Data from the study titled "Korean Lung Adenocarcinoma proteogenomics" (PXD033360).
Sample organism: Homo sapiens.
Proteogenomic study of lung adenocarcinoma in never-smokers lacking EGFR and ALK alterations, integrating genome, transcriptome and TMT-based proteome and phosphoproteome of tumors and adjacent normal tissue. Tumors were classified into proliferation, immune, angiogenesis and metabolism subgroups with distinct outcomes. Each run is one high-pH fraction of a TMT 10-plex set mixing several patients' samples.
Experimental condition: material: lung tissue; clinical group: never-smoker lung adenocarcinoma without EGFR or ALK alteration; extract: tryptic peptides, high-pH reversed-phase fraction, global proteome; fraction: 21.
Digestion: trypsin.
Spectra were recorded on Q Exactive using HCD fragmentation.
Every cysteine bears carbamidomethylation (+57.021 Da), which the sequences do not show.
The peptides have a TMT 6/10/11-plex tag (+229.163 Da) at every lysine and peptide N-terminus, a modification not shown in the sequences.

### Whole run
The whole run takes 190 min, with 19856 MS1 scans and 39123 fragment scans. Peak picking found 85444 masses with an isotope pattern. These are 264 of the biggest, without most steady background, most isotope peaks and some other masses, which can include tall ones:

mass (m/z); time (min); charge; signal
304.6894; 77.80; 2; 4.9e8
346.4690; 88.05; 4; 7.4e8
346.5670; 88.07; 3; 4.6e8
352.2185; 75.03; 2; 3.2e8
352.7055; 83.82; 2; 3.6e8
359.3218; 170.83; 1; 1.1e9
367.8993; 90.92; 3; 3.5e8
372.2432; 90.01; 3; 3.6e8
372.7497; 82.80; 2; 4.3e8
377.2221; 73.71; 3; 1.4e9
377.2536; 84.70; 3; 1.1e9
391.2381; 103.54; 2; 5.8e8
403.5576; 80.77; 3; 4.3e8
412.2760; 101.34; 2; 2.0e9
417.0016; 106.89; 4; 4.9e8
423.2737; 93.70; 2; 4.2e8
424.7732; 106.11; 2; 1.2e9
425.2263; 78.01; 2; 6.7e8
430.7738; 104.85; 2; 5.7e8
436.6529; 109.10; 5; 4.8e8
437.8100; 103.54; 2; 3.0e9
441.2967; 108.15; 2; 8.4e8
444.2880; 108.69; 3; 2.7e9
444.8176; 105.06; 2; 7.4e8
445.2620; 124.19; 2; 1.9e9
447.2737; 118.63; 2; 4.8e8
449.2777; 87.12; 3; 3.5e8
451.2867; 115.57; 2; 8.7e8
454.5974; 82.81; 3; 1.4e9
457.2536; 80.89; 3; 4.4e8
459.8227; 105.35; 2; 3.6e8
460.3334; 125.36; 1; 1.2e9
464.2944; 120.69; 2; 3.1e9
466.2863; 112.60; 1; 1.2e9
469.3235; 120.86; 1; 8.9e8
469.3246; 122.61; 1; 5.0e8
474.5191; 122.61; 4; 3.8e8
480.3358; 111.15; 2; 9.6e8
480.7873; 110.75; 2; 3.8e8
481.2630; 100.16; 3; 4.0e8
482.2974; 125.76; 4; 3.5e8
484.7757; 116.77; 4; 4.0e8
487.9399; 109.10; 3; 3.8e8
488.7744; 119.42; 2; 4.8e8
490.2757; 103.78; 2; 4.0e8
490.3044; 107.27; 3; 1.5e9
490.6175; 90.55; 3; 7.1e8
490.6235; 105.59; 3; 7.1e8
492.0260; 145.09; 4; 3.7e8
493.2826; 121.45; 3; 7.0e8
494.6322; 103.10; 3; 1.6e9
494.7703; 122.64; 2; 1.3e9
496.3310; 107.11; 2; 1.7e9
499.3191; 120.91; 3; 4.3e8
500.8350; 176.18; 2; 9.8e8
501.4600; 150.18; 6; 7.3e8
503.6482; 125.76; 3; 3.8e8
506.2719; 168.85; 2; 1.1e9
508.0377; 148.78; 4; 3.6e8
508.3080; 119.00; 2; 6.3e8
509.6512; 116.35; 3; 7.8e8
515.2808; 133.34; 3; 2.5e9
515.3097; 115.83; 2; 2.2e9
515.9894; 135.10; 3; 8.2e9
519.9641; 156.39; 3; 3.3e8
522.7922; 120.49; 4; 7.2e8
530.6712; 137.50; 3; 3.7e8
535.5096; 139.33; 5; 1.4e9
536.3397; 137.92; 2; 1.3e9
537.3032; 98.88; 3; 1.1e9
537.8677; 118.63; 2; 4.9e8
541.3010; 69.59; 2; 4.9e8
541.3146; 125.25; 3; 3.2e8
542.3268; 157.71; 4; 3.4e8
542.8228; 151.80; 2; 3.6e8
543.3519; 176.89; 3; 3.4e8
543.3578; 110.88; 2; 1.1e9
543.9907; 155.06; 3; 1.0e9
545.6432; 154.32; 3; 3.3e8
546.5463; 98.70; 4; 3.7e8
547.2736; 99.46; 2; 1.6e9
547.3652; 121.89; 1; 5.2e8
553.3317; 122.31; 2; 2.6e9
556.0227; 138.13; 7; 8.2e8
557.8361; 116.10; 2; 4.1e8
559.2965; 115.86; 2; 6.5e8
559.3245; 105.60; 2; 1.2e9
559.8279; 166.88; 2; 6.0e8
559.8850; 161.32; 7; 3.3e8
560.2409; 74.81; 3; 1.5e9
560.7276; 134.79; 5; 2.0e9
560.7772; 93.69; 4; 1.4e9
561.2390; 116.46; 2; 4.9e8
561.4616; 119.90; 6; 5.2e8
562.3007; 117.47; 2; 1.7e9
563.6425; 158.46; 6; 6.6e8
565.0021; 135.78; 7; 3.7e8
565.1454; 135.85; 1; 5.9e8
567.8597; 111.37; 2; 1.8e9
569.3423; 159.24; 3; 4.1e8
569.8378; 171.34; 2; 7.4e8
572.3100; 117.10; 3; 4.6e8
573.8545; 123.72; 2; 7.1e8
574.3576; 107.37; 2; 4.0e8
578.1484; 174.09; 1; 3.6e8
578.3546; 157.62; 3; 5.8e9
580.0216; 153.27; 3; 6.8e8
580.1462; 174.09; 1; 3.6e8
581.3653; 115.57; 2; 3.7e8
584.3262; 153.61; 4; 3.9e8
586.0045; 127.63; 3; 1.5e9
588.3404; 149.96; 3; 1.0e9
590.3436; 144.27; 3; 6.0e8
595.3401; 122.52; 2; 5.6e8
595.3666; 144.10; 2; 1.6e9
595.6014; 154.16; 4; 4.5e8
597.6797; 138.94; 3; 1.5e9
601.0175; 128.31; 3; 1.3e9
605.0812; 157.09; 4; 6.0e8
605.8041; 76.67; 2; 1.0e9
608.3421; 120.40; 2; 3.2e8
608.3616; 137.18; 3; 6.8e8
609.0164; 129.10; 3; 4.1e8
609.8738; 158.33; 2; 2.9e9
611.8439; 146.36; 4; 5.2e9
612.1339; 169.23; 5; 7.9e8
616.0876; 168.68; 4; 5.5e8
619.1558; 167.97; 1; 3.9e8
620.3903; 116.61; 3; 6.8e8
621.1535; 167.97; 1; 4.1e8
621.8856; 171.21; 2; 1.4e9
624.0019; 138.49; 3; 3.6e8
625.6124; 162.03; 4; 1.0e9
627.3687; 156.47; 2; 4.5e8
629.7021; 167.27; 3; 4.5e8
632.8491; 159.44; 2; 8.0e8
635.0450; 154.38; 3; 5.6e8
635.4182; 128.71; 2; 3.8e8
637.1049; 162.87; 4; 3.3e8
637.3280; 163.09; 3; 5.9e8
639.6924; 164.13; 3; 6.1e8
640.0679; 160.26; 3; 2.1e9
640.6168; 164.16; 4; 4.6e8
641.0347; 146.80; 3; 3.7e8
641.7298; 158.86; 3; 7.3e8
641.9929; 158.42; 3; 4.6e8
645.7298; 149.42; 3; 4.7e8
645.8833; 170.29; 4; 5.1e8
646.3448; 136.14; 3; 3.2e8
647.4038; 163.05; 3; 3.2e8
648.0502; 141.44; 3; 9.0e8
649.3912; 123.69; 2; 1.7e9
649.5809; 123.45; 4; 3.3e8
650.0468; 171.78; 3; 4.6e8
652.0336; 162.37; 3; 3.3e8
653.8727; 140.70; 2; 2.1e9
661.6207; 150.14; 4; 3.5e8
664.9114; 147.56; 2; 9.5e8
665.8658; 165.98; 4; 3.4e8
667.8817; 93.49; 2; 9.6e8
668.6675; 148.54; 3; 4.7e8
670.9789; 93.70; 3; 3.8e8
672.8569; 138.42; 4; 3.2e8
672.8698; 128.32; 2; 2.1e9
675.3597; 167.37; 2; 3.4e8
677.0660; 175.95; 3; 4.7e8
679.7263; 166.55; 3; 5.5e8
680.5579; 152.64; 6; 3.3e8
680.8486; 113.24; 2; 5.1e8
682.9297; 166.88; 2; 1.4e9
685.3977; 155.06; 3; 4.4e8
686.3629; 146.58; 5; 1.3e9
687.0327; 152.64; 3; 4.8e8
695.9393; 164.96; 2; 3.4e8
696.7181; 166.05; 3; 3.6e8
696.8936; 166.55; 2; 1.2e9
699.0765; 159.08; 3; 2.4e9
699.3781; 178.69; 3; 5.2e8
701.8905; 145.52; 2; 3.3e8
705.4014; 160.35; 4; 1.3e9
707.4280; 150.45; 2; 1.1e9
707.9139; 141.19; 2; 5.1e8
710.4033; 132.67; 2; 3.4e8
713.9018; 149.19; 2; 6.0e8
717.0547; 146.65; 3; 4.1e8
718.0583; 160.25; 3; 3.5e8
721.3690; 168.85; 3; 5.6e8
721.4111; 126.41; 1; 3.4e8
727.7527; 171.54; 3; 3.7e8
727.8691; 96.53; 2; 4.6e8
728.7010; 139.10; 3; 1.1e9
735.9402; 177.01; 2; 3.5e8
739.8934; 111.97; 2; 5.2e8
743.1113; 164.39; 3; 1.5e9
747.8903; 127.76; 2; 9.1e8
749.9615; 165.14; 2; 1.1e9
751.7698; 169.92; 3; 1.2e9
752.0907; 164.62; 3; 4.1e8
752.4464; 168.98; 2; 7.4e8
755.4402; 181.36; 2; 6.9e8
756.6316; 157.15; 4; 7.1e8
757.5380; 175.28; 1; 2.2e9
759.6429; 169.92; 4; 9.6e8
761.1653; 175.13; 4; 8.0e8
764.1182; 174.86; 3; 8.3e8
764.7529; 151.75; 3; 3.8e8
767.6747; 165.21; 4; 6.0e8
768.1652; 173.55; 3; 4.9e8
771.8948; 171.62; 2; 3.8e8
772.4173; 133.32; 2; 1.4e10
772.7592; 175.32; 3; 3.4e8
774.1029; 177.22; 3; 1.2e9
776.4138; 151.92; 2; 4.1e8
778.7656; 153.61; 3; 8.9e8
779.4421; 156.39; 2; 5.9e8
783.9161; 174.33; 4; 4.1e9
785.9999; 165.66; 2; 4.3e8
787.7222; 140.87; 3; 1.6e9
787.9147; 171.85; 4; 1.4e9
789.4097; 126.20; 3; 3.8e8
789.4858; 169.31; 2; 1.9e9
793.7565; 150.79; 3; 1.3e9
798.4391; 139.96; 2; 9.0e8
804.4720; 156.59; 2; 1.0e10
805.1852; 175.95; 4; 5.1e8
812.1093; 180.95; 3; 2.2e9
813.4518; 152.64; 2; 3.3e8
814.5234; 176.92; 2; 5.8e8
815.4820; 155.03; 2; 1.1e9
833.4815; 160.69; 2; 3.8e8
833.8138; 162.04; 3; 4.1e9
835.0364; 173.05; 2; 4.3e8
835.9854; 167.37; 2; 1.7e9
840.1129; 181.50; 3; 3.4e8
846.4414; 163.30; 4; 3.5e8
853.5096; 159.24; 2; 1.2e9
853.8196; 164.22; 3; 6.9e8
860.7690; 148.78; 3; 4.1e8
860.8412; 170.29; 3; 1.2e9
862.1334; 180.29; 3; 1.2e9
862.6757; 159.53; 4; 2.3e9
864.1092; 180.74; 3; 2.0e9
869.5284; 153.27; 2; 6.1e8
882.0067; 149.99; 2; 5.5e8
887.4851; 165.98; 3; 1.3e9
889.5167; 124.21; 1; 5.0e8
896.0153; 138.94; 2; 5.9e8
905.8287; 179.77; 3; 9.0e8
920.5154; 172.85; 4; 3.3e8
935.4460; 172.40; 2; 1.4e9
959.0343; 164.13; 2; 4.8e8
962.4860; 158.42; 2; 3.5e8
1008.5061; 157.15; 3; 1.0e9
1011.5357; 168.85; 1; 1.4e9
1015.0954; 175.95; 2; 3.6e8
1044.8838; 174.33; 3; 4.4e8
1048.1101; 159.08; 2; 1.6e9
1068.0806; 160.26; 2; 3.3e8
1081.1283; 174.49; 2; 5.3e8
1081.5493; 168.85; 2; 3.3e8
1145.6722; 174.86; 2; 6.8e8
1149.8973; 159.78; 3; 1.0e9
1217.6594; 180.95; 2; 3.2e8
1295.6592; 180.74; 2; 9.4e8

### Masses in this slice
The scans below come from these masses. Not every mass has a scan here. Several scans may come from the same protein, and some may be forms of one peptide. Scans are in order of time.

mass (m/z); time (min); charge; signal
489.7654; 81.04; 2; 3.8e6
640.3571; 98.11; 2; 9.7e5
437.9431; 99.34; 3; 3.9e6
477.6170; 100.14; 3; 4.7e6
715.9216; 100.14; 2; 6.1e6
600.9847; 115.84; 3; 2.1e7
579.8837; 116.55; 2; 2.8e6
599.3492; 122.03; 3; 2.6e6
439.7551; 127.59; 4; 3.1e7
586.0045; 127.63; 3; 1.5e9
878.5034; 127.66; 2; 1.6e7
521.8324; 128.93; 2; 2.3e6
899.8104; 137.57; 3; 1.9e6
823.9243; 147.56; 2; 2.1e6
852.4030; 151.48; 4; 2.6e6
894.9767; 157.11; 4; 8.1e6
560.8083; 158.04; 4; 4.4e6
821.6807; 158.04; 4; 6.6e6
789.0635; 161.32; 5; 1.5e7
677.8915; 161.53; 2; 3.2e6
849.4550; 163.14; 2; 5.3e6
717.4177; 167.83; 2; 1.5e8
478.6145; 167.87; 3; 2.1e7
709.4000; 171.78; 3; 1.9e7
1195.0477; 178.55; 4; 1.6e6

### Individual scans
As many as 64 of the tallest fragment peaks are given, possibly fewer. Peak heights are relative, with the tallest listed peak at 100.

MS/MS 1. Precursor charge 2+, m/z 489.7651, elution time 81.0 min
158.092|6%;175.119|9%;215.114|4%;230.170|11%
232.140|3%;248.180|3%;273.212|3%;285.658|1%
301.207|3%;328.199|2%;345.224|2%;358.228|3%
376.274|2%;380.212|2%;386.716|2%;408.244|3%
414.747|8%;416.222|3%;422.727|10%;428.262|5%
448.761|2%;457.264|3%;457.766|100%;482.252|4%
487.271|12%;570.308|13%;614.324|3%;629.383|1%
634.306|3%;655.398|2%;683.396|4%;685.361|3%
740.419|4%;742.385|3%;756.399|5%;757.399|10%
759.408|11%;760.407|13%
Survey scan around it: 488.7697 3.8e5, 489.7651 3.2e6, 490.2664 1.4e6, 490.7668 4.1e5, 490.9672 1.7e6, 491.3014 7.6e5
Ion assignments:
175.119	y1 +R
232.140	y2 +G
345.224	y3 +L
301.207	b1 +A
358.228	b2 +G
487.271	b3 +E
634.306	b4 +M[Oxidation]
158.092	y1-NH3
215.114	y2-NH3
328.199	y3-NH3
428.262	y4-CH4SO
614.324	y6-CH4SO
570.308	b4-CH4SO
683.396	b5-CH4SO
273.212	a1
457.766	precursor-CH4SO++
230.170	whole tag
Peptide matches:
1) AGEM[Oxidation]LGR	secure, 99%

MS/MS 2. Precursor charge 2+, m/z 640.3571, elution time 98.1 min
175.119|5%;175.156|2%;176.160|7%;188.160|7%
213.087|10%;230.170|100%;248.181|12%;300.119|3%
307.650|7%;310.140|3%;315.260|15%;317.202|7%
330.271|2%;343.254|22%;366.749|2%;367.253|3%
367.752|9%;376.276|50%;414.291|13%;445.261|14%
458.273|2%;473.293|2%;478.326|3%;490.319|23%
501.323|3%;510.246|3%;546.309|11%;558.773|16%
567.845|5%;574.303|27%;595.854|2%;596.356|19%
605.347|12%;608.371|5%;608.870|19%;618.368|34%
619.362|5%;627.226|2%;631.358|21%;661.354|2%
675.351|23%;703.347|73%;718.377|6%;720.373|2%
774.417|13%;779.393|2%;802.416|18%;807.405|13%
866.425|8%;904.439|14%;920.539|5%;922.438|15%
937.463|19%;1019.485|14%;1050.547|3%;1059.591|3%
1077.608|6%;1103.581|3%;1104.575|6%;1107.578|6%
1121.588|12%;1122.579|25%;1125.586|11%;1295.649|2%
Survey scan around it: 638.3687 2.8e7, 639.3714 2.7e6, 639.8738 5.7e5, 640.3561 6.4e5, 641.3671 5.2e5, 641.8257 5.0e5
Ion assignments:
376.276	y1 +K
619.362	y4 +GAD
779.393	y5 +C
866.425	y6 +S
937.463	y7 +A
343.254	b1 +I
414.291	b2 +A
501.323	b3 +S
661.354	b4 +C
718.377	b5 +G
904.439	b7 +AD
473.293	y2-H2O
315.260	a1
631.358	precursor-H2O++
230.170	whole tag
Peptide matches:
1) IASCGADK	secure, 99%
Further peaks fit a co-eluting peptide: SQEEVPPDSDDNK, charge 3, m/z 639.99; its peaks: b2 445.261, y2 490.319, b3 574.303, y3 605.347, b4 703.347, y4 720.373, b5 802.416, y5 807.405, y6 922.438, y7 1019.485

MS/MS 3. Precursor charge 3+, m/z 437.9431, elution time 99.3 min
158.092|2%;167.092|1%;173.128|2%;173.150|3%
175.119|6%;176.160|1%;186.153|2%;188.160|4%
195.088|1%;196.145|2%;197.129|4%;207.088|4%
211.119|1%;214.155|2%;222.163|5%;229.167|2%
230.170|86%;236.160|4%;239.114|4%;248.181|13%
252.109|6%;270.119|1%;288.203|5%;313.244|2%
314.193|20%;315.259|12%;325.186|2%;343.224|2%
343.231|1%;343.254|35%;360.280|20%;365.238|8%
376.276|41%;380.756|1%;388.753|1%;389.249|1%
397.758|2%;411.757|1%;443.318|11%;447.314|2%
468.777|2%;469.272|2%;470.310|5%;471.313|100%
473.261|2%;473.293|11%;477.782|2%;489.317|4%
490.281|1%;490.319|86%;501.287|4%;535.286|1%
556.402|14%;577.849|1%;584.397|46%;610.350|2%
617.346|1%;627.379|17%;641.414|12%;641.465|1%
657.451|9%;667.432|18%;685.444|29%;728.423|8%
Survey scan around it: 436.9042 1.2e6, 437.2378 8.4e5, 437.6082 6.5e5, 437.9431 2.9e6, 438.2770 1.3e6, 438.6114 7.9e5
Ion assignments:
376.276	y1 +K
490.319	y2 +N
627.379	y3 +H
314.193	y3++
728.423	y4 +T
343.254	b1 +L
471.313	b2 +Q
584.397	b3 +L
685.444	b4 +T
411.757	b5++ +H
468.777	b6++ +N
473.293	y2-NH3
610.350	y3-NH3
667.432	b4-H2O
315.259	a1
443.318	a2
556.402	a3
657.451	a4
211.119	int TH-CO
239.114	int TH
252.109	int HN
230.170	whole tag
Peptide matches:
1) LQLTHNK	secure, 99%

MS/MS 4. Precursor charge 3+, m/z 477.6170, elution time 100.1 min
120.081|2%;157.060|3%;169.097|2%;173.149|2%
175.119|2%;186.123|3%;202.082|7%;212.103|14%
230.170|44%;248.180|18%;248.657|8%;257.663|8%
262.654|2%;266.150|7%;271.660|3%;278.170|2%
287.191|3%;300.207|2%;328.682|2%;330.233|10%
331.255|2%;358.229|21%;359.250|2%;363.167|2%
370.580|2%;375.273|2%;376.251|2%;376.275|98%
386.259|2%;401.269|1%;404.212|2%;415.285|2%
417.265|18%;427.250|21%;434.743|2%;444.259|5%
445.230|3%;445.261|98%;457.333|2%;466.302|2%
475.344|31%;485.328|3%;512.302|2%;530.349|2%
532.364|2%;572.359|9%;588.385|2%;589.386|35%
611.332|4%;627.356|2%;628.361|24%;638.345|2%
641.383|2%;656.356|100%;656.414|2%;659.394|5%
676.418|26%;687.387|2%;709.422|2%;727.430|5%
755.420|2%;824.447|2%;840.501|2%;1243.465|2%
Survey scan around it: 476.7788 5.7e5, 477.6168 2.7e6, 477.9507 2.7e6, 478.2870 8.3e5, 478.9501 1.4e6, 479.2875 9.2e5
Ion assignments:
376.275	y1 +K
475.344	y2 +V
589.386	y3 +N
676.418	y4 +S
287.191	b1 +G
358.229	b2 +A
445.261	b3 +S
656.356	b5 +PN
755.420	b6 +V
359.250	y1-NH3
457.333	y2-H2O
572.359	y3-NH3
659.394	y4-NH3
427.250	b3-H2O
638.345	b5-H2O
824.447	b7-H2O
330.233	a2
417.265	a3
628.361	a5
727.430	a6
202.082	int SN
212.103	int PN
230.170	whole tag
Peptide matches:
1) GASPNVSNVK	secure, 99%

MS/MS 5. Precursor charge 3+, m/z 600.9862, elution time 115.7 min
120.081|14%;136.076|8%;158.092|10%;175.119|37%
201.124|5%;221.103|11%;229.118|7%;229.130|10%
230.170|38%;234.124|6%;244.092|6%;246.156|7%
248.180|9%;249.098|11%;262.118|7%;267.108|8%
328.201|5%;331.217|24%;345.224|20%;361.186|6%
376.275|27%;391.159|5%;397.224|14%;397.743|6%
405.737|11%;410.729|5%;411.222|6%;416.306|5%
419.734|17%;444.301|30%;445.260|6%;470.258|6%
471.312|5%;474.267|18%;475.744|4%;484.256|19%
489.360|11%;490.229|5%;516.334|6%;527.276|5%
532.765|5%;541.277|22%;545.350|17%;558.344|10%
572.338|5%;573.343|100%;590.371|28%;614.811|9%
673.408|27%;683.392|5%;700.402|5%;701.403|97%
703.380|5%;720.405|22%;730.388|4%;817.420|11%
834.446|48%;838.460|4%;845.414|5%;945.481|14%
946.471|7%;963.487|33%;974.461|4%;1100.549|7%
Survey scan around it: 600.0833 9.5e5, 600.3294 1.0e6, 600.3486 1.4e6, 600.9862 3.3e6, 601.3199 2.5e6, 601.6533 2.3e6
Ion assignments:
175.119	y1 +R
246.156	y2 +A
345.224	y3 +V
474.267	y4 +E
720.405	y6 +FV
834.446	y7 +N
963.487	y8 +E
1100.549	y9 +H
331.217	b1 +T
444.301	b2 +L
573.343	b3 +E
701.403	b4 +Q
838.460	b5 +H
419.734	b5++
484.256	b6++ +E
541.277	b7++ +N
614.811	b8++ +F
158.092	y1-NH3
229.130	y2-NH3
328.201	y3-NH3
703.380	y6-NH3
817.420	y7-NH3
945.481	y8-H2O
946.471	y8-NH3
683.392	b4-H2O
410.729	b5-H2O++
411.222	b5-NH3++
475.744	b6-NH3++
532.765	b7-NH3++
416.306	a2
545.350	a3
673.408	a4
201.124	int VE-CO
229.118	int VE
234.124	int NF-CO
244.092	int EN
249.098	int HE-H2O
262.118	int NF
267.108	int HE
361.186	int NFV
391.159	int ENF
490.229	int ENFV
120.081	imm. F
230.170	whole tag
Peptide matches:
1) TLEQHENFVEVAR	secure, 99%

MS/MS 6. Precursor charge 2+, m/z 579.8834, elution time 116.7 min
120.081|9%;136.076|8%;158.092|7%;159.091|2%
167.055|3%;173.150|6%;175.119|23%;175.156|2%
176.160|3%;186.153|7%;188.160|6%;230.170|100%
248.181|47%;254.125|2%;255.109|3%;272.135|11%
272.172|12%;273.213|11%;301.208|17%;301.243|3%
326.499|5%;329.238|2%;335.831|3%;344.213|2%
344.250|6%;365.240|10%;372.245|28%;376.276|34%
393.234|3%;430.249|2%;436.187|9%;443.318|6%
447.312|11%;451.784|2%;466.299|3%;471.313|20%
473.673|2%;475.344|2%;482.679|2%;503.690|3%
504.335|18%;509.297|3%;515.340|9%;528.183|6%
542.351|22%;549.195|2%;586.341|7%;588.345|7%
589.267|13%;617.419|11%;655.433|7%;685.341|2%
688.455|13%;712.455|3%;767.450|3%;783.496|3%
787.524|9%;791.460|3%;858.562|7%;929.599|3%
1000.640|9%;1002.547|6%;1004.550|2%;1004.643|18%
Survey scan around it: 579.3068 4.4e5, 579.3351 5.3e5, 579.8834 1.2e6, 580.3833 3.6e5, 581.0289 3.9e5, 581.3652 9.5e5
Ion assignments:
376.276	y1 +K
447.312	y2 +A
504.335	y3 +G
617.419	y4 +L
688.455	y5 +A
787.524	y6 +V
858.562	y7 +A
301.208	b1 +A
372.245	b2 +A
471.313	b3 +V
542.351	b4 +A
655.433	b5 +L
712.455	b6 +G
783.496	b7 +A
273.213	a1
344.250	a2
443.318	a3
230.170	whole tag
Peptide matches:
1) AAVALGAK	secure, 99%

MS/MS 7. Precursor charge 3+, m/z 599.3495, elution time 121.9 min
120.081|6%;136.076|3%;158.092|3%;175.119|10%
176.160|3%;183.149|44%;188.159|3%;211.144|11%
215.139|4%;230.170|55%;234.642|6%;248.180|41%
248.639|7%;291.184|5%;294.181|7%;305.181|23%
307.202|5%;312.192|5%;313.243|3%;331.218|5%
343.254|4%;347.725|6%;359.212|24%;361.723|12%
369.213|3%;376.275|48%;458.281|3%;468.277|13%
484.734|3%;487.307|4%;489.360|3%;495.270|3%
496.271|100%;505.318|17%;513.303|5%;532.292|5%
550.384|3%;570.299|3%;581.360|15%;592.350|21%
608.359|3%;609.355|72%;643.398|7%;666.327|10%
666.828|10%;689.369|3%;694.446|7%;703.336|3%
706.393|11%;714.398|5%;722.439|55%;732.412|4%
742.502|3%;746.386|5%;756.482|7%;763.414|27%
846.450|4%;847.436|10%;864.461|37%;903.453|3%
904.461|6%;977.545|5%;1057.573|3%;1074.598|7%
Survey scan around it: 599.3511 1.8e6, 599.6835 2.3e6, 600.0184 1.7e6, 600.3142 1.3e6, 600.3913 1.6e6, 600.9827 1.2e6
Ion assignments:
376.275	y1 +K
505.318	y2 +E
592.350	y3 +S
706.393	y4 +N
763.414	y5 +G
864.461	y6 +T
977.545	y7 +I
1074.598	y8 +P
359.212	b1 +E
496.271	b2 +H
248.639	b2++
609.355	b3 +L
305.181	b3++
722.439	b4 +L
361.723	b4++
487.307	y2-H2O
689.369	y4-NH3
746.386	y5-NH3
846.450	y6-H2O
847.436	y6-NH3
1057.573	y8-NH3
331.218	a1
468.277	a2
581.360	a3
694.446	a4
183.149	int LP-CO
211.144	int LP
215.139	int IT
294.181	int PIT-H2O
312.192	int PIT
369.213	int PITG
230.170	whole tag
Peptide matches:
1) EHLLPITGNSEK	secure, 99%

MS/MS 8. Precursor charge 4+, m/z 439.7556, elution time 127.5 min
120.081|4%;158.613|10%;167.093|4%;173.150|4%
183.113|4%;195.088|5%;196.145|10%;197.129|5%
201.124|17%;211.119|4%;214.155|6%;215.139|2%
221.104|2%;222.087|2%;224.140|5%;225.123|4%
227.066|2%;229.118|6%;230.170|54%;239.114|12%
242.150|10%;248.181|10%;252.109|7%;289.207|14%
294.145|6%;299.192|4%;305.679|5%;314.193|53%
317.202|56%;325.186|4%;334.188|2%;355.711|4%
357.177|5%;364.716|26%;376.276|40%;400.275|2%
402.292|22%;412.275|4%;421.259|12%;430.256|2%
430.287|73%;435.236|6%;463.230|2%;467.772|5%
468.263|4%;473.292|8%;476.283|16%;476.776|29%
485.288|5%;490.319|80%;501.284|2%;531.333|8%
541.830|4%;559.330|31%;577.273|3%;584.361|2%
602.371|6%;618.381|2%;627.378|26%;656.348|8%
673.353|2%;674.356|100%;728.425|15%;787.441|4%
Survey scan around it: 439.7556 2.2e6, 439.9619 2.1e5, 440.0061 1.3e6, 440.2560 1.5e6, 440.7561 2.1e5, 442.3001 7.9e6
Compared with scan 3, the neutral mass is about 444.19 Da heavier. Recurring here: scan 3's y1, y2, y3, y3++ and y4. Moved by the same mass: scan 3's b1 to 787.441 (b5 here).
Ion assignments:
376.276	y1 +K
490.319	y2 +N
627.378	y3 +H
314.193	y3++
728.425	y4 +T
364.716	y4++
421.259	y5++ +L
485.288	y6++ +Q
541.830	y7++ +L
317.202	b1 +S
430.287	b2 +L
559.330	b3 +E
674.356	b4 +D
787.441	b5 +L
473.292	y2-NH3
305.679	y3-NH3++
355.711	y4-H2O++
476.283	y6-H2O++
476.776	y6-NH3++
412.275	b2-H2O
656.348	b4-H2O
289.207	a1
402.292	a2
531.333	a3
197.129	int LT-H2O
201.124	int DL-CO
211.119	int TH-CO
214.155	int LQ-CO
215.139	int LT
221.104	int TH-H2O
229.118	int DL
239.114	int TH
242.150	int LQ
252.109	int HN
357.177	int DLQ
230.170	whole tag
Peptide matches:
1) SLEDLQLTHNK	secure, 99%

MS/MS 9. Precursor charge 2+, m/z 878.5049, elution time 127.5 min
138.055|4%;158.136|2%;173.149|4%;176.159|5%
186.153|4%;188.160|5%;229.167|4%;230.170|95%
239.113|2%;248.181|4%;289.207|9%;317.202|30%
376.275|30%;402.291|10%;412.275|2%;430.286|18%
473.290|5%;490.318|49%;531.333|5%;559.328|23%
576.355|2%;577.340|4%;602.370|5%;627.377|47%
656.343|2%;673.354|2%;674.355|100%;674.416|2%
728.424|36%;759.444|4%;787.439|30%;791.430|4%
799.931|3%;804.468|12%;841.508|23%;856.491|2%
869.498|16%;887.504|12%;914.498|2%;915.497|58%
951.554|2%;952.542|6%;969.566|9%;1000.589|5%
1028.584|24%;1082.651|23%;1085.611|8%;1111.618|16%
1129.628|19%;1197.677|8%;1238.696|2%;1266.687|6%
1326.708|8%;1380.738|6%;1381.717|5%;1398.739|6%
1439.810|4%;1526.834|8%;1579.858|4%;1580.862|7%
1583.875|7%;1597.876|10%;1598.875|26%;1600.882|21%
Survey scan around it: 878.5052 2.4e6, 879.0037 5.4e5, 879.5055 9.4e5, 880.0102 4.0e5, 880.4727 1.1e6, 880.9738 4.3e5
Same neutral mass as scan 8, in a different charge state and at about the same time. The peaks in common include scan 8's b2, b3, b4, b5, y1, y2, y3 and y4.
Ion assignments:
376.275	y1 +K
490.318	y2 +N
627.377	y3 +H
728.424	y4 +T
841.508	y5 +L
969.566	y6 +Q
1082.651	y7 +L
1197.677	y8 +D
1439.810	y10 +LE
317.202	b1 +S
430.286	b2 +L
559.328	b3 +E
674.355	b4 +D
787.439	b5 +L
915.497	b6 +Q
1028.584	b7 +L
1129.628	b8 +T
1266.687	b9 +H
1380.738	b10 +N
473.290	y2-NH3
951.554	y6-H2O
952.542	y6-NH3
412.275	b2-H2O
656.343	b4-H2O
1111.618	b8-H2O
289.207	a1
402.291	a2
531.333	a3
759.444	a5
887.504	a6
1000.589	a7
1238.696	a9
869.498	precursor-H2O++
239.113	int TH
230.170	whole tag
Peptide matches:
1) SLEDLQLTHNK	secure, 99%

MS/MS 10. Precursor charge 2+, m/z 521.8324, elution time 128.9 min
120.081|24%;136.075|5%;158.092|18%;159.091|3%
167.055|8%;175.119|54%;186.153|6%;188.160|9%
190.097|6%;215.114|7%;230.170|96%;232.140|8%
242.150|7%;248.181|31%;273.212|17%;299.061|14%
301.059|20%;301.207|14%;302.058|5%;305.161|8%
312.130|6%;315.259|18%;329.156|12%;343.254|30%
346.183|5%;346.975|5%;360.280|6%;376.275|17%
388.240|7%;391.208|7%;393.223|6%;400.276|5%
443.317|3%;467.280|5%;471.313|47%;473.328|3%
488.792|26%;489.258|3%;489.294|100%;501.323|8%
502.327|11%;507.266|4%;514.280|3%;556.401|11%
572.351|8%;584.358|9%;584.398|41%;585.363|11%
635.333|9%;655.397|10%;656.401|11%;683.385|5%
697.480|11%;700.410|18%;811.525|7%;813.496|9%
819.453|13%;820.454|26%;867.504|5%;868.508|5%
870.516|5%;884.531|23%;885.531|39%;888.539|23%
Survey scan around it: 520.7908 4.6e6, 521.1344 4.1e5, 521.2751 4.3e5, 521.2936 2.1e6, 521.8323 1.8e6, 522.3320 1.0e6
Ion assignments:
175.119	y1 +R
232.140	y2 +G
346.183	y3 +N
572.351	y5 +LI
700.410	y6 +Q
343.254	b1 +L
471.313	b2 +Q
584.398	b3 +L
697.480	b4 +I
811.525	b5 +N
158.092	y1-NH3
215.114	y2-NH3
329.156	y3-NH3
683.385	y6-NH3
315.259	a1
443.317	a2
556.401	a3
230.170	whole tag
Peptide matches:
1) LQLINGR	secure, 99%

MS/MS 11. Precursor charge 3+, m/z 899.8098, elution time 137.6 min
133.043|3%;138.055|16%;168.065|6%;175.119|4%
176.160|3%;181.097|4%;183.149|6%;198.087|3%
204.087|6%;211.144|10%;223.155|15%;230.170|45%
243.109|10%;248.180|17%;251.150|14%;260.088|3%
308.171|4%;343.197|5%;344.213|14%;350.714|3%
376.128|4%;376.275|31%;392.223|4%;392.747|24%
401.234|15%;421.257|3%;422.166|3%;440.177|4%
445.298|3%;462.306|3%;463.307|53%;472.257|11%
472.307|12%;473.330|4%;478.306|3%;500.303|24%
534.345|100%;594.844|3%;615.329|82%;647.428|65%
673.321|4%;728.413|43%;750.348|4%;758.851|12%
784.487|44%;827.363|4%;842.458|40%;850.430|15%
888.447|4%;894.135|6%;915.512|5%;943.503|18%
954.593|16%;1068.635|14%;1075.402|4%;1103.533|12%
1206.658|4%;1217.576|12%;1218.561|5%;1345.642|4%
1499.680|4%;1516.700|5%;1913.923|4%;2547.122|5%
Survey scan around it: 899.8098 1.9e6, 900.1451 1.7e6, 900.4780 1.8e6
Ion assignments:
376.275	y1 +K
463.307	y2 +S
534.345	y3 +A
647.428	y4 +L
784.487	y5 +H
392.747	y5++
954.593	y7 +GL
1068.635	y8 +N
344.213	b1 +N
401.234	b2 +G
500.303	b3 +V
615.329	b4 +D
728.413	b5 +I
842.458	b6 +N
943.503	b7 +T
1103.533	b8 +C
1217.576	b9 +N
1345.642	b10 +Q
1516.700	b12 +NG
1913.923	b16
445.298	y2-H2O
223.155	y2-H2O++
1499.680	b12-NH3
472.307	a3
915.512	a7
894.135	precursor-NH3+++
243.109	int NQ
251.150	int LH
308.171	int GLH
376.128	int NTC
421.257	int GLHL
133.043	imm. C(cam)
230.170	whole tag
Peptide matches:
1) NGVDINTCNQNGLNGLHLASK	secure, 99%

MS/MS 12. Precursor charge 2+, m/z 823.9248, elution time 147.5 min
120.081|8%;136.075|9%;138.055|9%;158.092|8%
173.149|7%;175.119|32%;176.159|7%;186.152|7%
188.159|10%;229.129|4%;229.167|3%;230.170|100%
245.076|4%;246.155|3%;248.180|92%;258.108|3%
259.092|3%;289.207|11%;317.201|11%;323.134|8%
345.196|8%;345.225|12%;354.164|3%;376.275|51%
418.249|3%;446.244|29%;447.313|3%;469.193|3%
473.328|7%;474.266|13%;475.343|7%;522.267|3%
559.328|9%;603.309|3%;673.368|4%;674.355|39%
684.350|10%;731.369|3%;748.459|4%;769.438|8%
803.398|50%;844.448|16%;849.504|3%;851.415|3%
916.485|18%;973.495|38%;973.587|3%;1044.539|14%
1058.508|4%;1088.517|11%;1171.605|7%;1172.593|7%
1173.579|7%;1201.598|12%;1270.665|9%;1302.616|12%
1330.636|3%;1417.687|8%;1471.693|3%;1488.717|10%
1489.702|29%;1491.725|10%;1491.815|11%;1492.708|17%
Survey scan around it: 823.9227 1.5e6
Ion assignments:
175.119	y1 +R
246.155	y2 +A
345.225	y3 +V
474.266	y4 +E
603.309	y5 +E
731.369	y6 +Q
844.448	y7 +L
973.495	y8 +E
1088.517	y9 +D
1201.598	y10 +L
1330.636	y11 +E
317.201	b1 +S
446.244	b2 +E
559.328	b3 +L
674.355	b4 +D
803.398	b5 +E
916.485	b6 +L
1044.539	b7 +Q
1173.579	b8 +E
1302.616	b9 +E
158.092	y1-NH3
229.129	y2-NH3
289.207	a1
418.249	a2
245.076	int DE
258.108	int QE
259.092	int EE
230.170	whole tag
Peptide matches:
1) SELDELQEEVAR	secure, 99%

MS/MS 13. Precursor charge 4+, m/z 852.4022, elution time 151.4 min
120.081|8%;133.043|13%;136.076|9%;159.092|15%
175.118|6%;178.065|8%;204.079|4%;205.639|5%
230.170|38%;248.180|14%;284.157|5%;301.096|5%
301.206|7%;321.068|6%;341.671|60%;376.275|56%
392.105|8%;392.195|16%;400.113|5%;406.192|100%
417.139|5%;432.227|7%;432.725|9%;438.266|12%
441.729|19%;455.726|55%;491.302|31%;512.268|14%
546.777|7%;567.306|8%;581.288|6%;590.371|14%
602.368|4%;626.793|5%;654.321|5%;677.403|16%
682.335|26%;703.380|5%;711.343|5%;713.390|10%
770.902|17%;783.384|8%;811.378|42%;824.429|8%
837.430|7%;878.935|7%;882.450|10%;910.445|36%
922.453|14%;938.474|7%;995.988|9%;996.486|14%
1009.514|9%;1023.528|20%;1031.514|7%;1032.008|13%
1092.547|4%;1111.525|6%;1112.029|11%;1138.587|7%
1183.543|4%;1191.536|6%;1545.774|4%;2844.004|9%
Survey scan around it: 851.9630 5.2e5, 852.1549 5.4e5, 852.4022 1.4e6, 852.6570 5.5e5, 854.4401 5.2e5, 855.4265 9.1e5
Ion assignments:
376.275	y1 +K
491.302	y2 +D
590.371	y3 +V
677.403	y4 +S
837.430	y5 +C
938.474	y6 +T
1009.514	y7 +A
713.390	y10++ +RFI
770.902	y11++ +D
878.935	y13++ +TD
922.453	y14++ +S
995.988	y15++ +F
1031.514	y16++ +A
1111.525	y17++ +C
1191.536	y18++ +C
301.206	b1 +A
438.266	b2 +H
567.306	b3 +E
284.157	b3++
682.335	b4 +D
341.671	b4++
811.378	b5 +E
406.192	b5++
910.445	b6 +V
455.726	b6++
1023.528	b7 +L
512.268	b7++
783.384	a5
882.450	a6
321.068	int CC
392.105	int CCA
120.081	imm. F
133.043	imm. C(cam)
230.170	whole tag
996.486	y15++ iso1
1032.008	y16++ iso1
1112.029	y17++ iso1
Peptide matches:
1) AHEDEVLCCAFSTDDRFIATCSVDK isolated at M+2	secure, 99%

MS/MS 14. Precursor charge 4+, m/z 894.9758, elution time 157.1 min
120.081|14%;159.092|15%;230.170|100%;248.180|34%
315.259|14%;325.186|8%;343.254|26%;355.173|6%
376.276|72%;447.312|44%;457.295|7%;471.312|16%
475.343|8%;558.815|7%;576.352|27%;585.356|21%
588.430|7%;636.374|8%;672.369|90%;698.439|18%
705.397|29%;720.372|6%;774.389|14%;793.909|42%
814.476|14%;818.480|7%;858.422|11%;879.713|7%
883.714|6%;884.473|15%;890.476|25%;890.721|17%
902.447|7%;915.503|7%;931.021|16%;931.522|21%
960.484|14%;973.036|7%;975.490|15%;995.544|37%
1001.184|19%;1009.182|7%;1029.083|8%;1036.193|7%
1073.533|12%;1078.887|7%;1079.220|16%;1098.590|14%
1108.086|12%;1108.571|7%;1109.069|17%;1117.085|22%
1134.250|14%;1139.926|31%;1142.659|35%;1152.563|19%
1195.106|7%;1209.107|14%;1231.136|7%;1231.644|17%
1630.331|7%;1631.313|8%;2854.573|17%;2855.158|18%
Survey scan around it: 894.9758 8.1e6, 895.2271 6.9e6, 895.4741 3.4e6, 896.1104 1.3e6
Ion assignments:
376.276	y1 +K
447.312	y2 +A
576.352	y3 +E
705.397	y4 +E
818.480	y5 +I
1142.659	y8 +PLN
931.021	y14++
995.544	y15++ +E
1117.085	y17++ +QD
1231.136	y19++ +LD
343.254	b1 +L
471.312	b2 +Q
585.356	b3 +N
698.439	b4 +L
672.369	b9++
793.909	b11++ +QD
975.490	b14++ +ESF
774.389	b17+++ +SQR
915.503	y6-NH3
1108.086	y17-H2O++
1108.571	y17-NH3++
1098.590	b7-NH3
1152.563	b17-NH3++
1209.107	b18-NH3++
315.259	a1
890.476	precursor-NH3++++
325.186	int PLN
120.081	imm. F
230.170	whole tag
890.721	precursor-NH3++++ iso1
931.522	y14++ iso1
1109.069	y17-NH3++ iso1
1231.644	y19++ iso1
Peptide matches:
1) LQNLCTRLDQDESFSQRLPLNIEEAK isolated at M+1	secure, 99%

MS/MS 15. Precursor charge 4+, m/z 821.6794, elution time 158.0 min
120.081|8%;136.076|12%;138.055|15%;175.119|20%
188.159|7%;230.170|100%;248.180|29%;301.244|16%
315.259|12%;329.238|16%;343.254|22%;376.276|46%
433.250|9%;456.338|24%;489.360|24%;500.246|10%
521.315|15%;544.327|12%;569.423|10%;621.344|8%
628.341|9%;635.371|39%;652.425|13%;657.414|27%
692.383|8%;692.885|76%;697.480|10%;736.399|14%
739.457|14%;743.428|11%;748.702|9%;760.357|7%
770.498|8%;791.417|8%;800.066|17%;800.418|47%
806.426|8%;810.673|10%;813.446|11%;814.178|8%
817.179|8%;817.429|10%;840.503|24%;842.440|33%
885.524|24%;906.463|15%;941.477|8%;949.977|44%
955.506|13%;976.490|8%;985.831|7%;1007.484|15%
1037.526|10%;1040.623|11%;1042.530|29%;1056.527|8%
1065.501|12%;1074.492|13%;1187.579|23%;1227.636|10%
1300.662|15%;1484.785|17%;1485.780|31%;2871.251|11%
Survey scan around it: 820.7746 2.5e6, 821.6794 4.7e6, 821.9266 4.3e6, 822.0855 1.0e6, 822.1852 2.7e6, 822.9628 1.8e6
Ion assignments: no ion series assigned
Peptide matches: unidentified

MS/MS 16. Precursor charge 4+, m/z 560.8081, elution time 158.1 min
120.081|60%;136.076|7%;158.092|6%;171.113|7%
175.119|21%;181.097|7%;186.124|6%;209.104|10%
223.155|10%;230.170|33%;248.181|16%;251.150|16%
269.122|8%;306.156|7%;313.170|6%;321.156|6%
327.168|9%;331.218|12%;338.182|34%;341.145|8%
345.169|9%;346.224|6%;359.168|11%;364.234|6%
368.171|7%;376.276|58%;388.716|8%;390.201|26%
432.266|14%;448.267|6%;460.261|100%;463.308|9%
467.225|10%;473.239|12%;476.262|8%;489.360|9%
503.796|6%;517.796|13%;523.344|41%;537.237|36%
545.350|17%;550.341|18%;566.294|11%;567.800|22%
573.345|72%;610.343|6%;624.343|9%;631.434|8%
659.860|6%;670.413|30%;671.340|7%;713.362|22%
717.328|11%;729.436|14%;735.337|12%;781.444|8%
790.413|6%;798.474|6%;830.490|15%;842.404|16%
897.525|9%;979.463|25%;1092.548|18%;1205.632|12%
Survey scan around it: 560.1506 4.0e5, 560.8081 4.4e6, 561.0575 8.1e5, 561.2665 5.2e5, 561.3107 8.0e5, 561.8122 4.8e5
Ion assignments:
175.119	y1 +R
338.182	y2 +Y
467.225	y3 +E
566.294	y4 +V
713.362	y5 +F
842.404	y6 +E
979.463	y7 +H
1092.548	y8 +I
1205.632	y9 +L
331.218	b1 +T
460.261	b2 +E
573.345	b3 +L
729.436	b5 +VG
897.525	b7 +PA
517.796	b8++ +H
158.092	y1-NH3
321.156	y2-NH3
432.266	a2
545.350	a3
209.104	int AH
223.155	int HL-CO
251.150	int HL
306.156	int PAH
364.234	int HLI
120.081	imm. F
136.076	imm. Y
230.170	whole tag
Peptide matches:
1) TELVGPAHLIHEFVEYR isolated at M+1	secure, 99%

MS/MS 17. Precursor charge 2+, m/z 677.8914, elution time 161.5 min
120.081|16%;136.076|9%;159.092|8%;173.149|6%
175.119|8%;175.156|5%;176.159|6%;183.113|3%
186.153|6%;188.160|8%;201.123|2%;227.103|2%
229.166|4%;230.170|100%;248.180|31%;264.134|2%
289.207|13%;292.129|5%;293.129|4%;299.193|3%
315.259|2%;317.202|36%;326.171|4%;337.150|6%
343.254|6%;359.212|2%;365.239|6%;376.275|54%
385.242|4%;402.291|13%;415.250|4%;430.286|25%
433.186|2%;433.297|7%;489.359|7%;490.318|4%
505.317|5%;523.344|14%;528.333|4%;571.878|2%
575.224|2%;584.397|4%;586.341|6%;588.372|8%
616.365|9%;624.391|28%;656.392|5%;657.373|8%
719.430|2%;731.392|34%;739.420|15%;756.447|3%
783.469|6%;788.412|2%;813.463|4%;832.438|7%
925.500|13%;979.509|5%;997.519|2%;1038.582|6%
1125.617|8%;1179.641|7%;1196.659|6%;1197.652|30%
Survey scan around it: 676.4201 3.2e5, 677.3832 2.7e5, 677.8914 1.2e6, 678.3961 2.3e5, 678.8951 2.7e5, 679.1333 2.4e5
Ion assignments:
376.275	y1 +K
523.344	y2 +F
624.391	y3 +T
739.420	y4 +D
925.500	y5 +W
1038.582	y6 +L
317.202	b1 +S
430.286	b2 +L
616.365	b3 +W
731.392	b4 +D
832.438	b5 +T
979.509	b6 +F
289.207	a1
402.291	a2
588.372	a3
120.081	imm. F
159.092	imm. W
230.170	whole tag
Peptide matches:
1) SLWDTFK	secure, 99%

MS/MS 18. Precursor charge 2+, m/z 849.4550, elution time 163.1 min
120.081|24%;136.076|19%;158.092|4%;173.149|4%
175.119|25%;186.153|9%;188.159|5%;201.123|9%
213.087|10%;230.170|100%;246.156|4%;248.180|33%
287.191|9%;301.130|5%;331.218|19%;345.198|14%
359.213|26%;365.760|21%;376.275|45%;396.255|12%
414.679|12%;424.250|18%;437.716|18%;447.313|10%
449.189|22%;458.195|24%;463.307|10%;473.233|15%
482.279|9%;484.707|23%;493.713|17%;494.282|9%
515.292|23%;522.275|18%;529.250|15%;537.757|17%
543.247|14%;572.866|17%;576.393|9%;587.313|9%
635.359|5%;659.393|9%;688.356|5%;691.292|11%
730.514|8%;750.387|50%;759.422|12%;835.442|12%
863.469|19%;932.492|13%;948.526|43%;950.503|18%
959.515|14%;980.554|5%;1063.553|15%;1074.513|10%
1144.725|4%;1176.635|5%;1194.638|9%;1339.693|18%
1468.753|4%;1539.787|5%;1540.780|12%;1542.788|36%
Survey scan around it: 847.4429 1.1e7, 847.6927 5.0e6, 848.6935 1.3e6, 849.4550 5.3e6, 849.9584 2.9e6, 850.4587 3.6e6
Ion assignments:
175.119	y1 +R
246.156	y2 +A
835.442	y7
948.526	y8 +L
1063.553	y9 +D
1176.635	y10 +L
359.213	b1 +E
522.275	b2 +Y
635.359	b3 +L
750.387	b4 +D
863.469	b5 +L
950.503	b6 +S
158.092	y1-NH3
932.492	b6-H2O
331.218	a1
494.282	a2
120.081	imm. F
136.076	imm. Y
230.170	whole tag
Peptide matches:
1) EYLDLSFNQIAR	secure, 99%

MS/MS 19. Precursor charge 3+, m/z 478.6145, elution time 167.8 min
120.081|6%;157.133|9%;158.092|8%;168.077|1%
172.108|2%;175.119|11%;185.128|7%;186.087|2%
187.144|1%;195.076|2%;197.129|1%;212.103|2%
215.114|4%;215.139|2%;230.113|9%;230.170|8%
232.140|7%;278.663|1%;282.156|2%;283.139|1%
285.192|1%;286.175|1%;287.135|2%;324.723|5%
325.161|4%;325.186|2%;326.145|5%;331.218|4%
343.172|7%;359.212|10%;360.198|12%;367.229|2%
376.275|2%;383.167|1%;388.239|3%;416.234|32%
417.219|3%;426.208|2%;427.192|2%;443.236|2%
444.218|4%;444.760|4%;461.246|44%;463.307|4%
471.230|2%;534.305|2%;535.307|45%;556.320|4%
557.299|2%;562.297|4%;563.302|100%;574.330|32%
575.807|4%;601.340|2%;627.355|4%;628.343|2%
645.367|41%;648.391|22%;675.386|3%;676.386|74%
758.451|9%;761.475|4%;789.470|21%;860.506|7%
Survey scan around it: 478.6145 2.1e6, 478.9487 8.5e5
Ion assignments:
175.119	y1 +R
232.140	y2 +G
360.198	y3 +Q
461.246	y4 +T
574.330	y5 +L
645.367	y6 +A
758.451	y7 +L
359.212	b1 +E
416.234	b2 +G
563.302	b3 +F
676.386	b4 +L
789.470	b5 +L
860.506	b6 +A
158.092	y1-NH3
215.114	y2-NH3
343.172	y3-NH3
443.236	y4-H2O
444.218	y4-NH3
556.320	y5-H2O
557.299	y5-NH3
278.663	y5-H2O++
627.355	y6-H2O
628.343	y6-NH3
331.218	a1
388.239	a2
535.307	a3
648.391	a4
761.475	a5
157.133	int LA-CO
185.128	int LA
186.087	int QG
187.144	int LT-CO
197.129	int LT-H2O
212.103	int TQ-H2O
215.139	int LT
230.113	int TQ
286.175	int ALT
287.135	int TQG
120.081	imm. F
230.170	whole tag
Peptide matches:
1) EGFLLALTQGR	secure, 99%

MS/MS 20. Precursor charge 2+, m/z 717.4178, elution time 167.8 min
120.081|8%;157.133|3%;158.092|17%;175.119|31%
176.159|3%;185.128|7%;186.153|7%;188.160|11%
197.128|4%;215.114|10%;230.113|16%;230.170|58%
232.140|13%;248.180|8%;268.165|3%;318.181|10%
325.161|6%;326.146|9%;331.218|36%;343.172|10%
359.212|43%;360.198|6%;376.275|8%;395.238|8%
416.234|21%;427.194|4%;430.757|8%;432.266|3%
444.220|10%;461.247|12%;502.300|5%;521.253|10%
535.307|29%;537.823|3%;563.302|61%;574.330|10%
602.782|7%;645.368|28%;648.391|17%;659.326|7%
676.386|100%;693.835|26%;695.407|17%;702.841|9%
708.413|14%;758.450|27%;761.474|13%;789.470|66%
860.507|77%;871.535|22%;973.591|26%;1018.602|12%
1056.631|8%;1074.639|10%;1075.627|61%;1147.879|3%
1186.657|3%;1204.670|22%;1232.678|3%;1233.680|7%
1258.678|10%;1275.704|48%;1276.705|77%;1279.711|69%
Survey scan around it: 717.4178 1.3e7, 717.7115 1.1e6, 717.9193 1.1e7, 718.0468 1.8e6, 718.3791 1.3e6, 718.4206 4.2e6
Same neutral mass as scan 19, at another charge and at about the same time. Shared peaks include that scan's b6, y1, y2, y3, y4, y5, y6 and y7.
Ion assignments:
175.119	y1 +R
232.140	y2 +G
360.198	y3 +Q
461.247	y4 +T
574.330	y5 +L
645.368	y6 +A
758.450	y7 +L
871.535	y8 +L
1018.602	y9 +F
1075.627	y10 +G
359.212	b1 +E
416.234	b2 +G
563.302	b3 +F
676.386	b4 +L
789.470	b5 +L
860.507	b6 +A
973.591	b7 +L
1074.639	b8 +T
158.092	y1-NH3
215.114	y2-NH3
343.172	y3-NH3
444.220	y4-NH3
1056.631	b8-H2O
331.218	a1
535.307	a3
648.391	a4
761.474	a5
708.413	precursor-H2O++
157.133	int LA-CO
185.128	int LA
230.113	int TQ
318.181	int GFL
120.081	imm. F
230.170	whole tag
Peptide matches:
1) EGFLLALTQGR	secure, 99%

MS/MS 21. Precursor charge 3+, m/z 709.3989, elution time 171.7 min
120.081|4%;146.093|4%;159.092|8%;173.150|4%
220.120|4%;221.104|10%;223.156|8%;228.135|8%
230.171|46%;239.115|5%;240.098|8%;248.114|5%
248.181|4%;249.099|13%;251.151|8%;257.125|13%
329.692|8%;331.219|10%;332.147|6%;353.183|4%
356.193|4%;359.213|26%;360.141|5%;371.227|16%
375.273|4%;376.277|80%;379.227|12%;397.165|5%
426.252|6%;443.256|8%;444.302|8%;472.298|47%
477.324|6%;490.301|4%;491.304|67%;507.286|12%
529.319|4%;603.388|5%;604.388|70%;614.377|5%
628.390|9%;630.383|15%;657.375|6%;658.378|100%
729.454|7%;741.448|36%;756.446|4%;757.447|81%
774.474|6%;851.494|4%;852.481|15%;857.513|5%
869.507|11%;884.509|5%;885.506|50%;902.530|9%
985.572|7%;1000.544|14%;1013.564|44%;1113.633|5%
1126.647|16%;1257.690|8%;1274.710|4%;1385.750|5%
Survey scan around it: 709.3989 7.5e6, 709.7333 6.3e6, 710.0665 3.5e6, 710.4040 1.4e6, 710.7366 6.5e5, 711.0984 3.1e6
Ion assignments:
376.277	y1 +K
491.304	y2 +D
604.388	y3 +L
741.448	y4 +H
371.227	y4++
869.507	y5 +Q
1000.544	y6 +M
1113.633	y7 +L
359.213	b1 +E
472.298	b2 +L
658.378	b3 +W
757.447	b4 +V
885.506	b5 +Q
1013.564	b6 +Q
1126.647	b7 +L
1257.690	b8 +M
1385.750	b9 +Q
851.494	y5-H2O
852.481	y5-NH3
426.252	y5-H2O++
331.219	a1
444.302	a2
630.383	a3
729.454	a4
857.513	a5
985.572	a6
223.156	int HL-CO
228.135	int VQ
251.151	int HL
257.125	int QQ
356.193	int VQQ
397.165	int MQH
159.092	imm. W
230.171	whole tag
Peptide matches:
1) ELWVQQLMQHLDK	secure, 99%

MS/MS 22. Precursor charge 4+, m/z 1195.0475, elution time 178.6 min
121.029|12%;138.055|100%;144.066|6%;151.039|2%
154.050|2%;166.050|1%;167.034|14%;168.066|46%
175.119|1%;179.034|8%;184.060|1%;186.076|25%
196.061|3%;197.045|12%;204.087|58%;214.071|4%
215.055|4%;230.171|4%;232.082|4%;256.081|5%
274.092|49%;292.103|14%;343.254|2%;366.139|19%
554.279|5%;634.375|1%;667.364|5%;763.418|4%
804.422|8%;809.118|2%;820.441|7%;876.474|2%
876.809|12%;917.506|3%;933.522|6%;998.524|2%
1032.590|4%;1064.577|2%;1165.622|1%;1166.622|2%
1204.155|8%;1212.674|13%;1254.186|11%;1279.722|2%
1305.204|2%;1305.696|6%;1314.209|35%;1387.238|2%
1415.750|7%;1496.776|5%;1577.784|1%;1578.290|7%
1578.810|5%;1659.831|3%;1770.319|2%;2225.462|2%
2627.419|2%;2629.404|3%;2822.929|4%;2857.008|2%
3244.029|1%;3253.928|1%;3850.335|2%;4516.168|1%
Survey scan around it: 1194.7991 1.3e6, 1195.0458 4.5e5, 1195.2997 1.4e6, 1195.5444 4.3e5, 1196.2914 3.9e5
Ion assignments:
175.119	y1 +R
554.279	y4 +QHN
667.364	y5 +L
804.422	y6 +H
917.506	y7 +I
1064.577	y8 +F
1165.622	y9 +T
343.254	b1 +L
634.375	b4 +GSF
763.418	b5 +E
820.441	b6 +G
933.522	b7 +L
1032.590	b8 +V
138.055	HexNAc fragment
144.066	HexNAc fragment
168.066	HexNAc-2H2O
186.076	HexNAc-H2O
204.087	HexNAc
274.092	NeuAc-H2O
292.103	NeuAc
366.139	HexHexNAc
876.474	Y1+++
1212.674	Y0++
1314.209	Y1++
1387.238	Y1+Fuc++
1415.750	Y2++
1496.776	Y3++
2627.419	Y1
230.171	whole tag
876.809	Y1+++ iso1
1166.622	y9 iso1
Peptide matches:
1) LGSFEGLVN[Glycan:HexNAc4Hex5Fuc1NeuAc2]LTFIHLQHNR isolated at M+2	probable, 90%

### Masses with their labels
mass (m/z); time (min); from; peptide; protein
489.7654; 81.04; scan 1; AGEM[Oxidation]LGR; NAGK
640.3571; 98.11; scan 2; IASCGADK; APAF1
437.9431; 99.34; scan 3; LQLTHNK; LUM
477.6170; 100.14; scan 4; GASPNVSNVK; ANK1
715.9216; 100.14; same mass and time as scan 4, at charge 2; GASPNVSNVK; ANK1
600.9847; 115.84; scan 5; TLEQHENFVEVAR; ANK1
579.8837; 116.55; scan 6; AAVALGAK; NANS
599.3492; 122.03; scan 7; EHLLPITGNSEK; COL6A5
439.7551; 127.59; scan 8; SLEDLQLTHNK; LUM
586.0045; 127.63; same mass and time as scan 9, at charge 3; SLEDLQLTHNK; LUM
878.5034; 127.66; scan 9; SLEDLQLTHNK; LUM
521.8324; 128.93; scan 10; LQLINGR; APAF1
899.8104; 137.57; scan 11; NGVDINTCNQNGLNGLHLASK; ANK1
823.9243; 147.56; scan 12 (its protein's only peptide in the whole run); SELDELQEEVAR; USP54 (rests on one peptide)
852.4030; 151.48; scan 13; AHEDEVLCCAFSTDDRFIATCSVDK isolated at M+2; APAF1
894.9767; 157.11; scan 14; LQNLCTRLDQDESFSQRLPLNIEEAK isolated at M+1; APAF1
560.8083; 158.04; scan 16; TELVGPAHLIHEFVEYR isolated at M+1; APAF1
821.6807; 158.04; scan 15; unknown; -
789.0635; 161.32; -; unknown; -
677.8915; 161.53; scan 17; SLWDTFK; COL6A5
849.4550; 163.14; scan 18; EYLDLSFNQIAR; LUM
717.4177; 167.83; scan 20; EGFLLALTQGR; NAGK
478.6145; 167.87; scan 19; EGFLLALTQGR; NAGK
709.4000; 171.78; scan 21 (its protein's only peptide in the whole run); ELWVQQLMQHLDK; CCL21 (rests on one peptide)
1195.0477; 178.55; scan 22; LGSFEGLVN[Glycan:HexNAc4Hex5Fuc1NeuAc2]LTFIHLQHNR isolated at M+2; LUM

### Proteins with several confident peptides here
- Scans 1, 19 and 20: 2 peptides of N-acetyl-D-glucosamine kinase (NAGK, Q9UJ70). These scans cover residues 238-244 and 281-291 of its 344 residues.
- Scans 2, 10, 13, 14 and 16: 5 peptides of Apoptotic protease-activating factor 1 (APAF1, O14727). These scans cover residues 199-224, 514-530, 630-637, 655-679 and 946-952 of its 1248 residues.
- Scans 3, 8, 9, 18 and 22: 4 peptides of Lumican (LUM, P51884). These scans cover residues 138-148, 152-170 and 187-198 of its 338 residues.
- Scans 4, 5 and 11: 3 peptides of Ankyrin-1 (ANK1, P16157). These scans cover residues 34-54, 427-436 and 1269-1281 of its 1881 residues.
- Scans 7 and 17: 2 peptides of Collagen alpha-5(VI) chain (COL6A5, A8TX70). These scans cover residues 1148-1159 and 1289-1295 of its 2615 residues.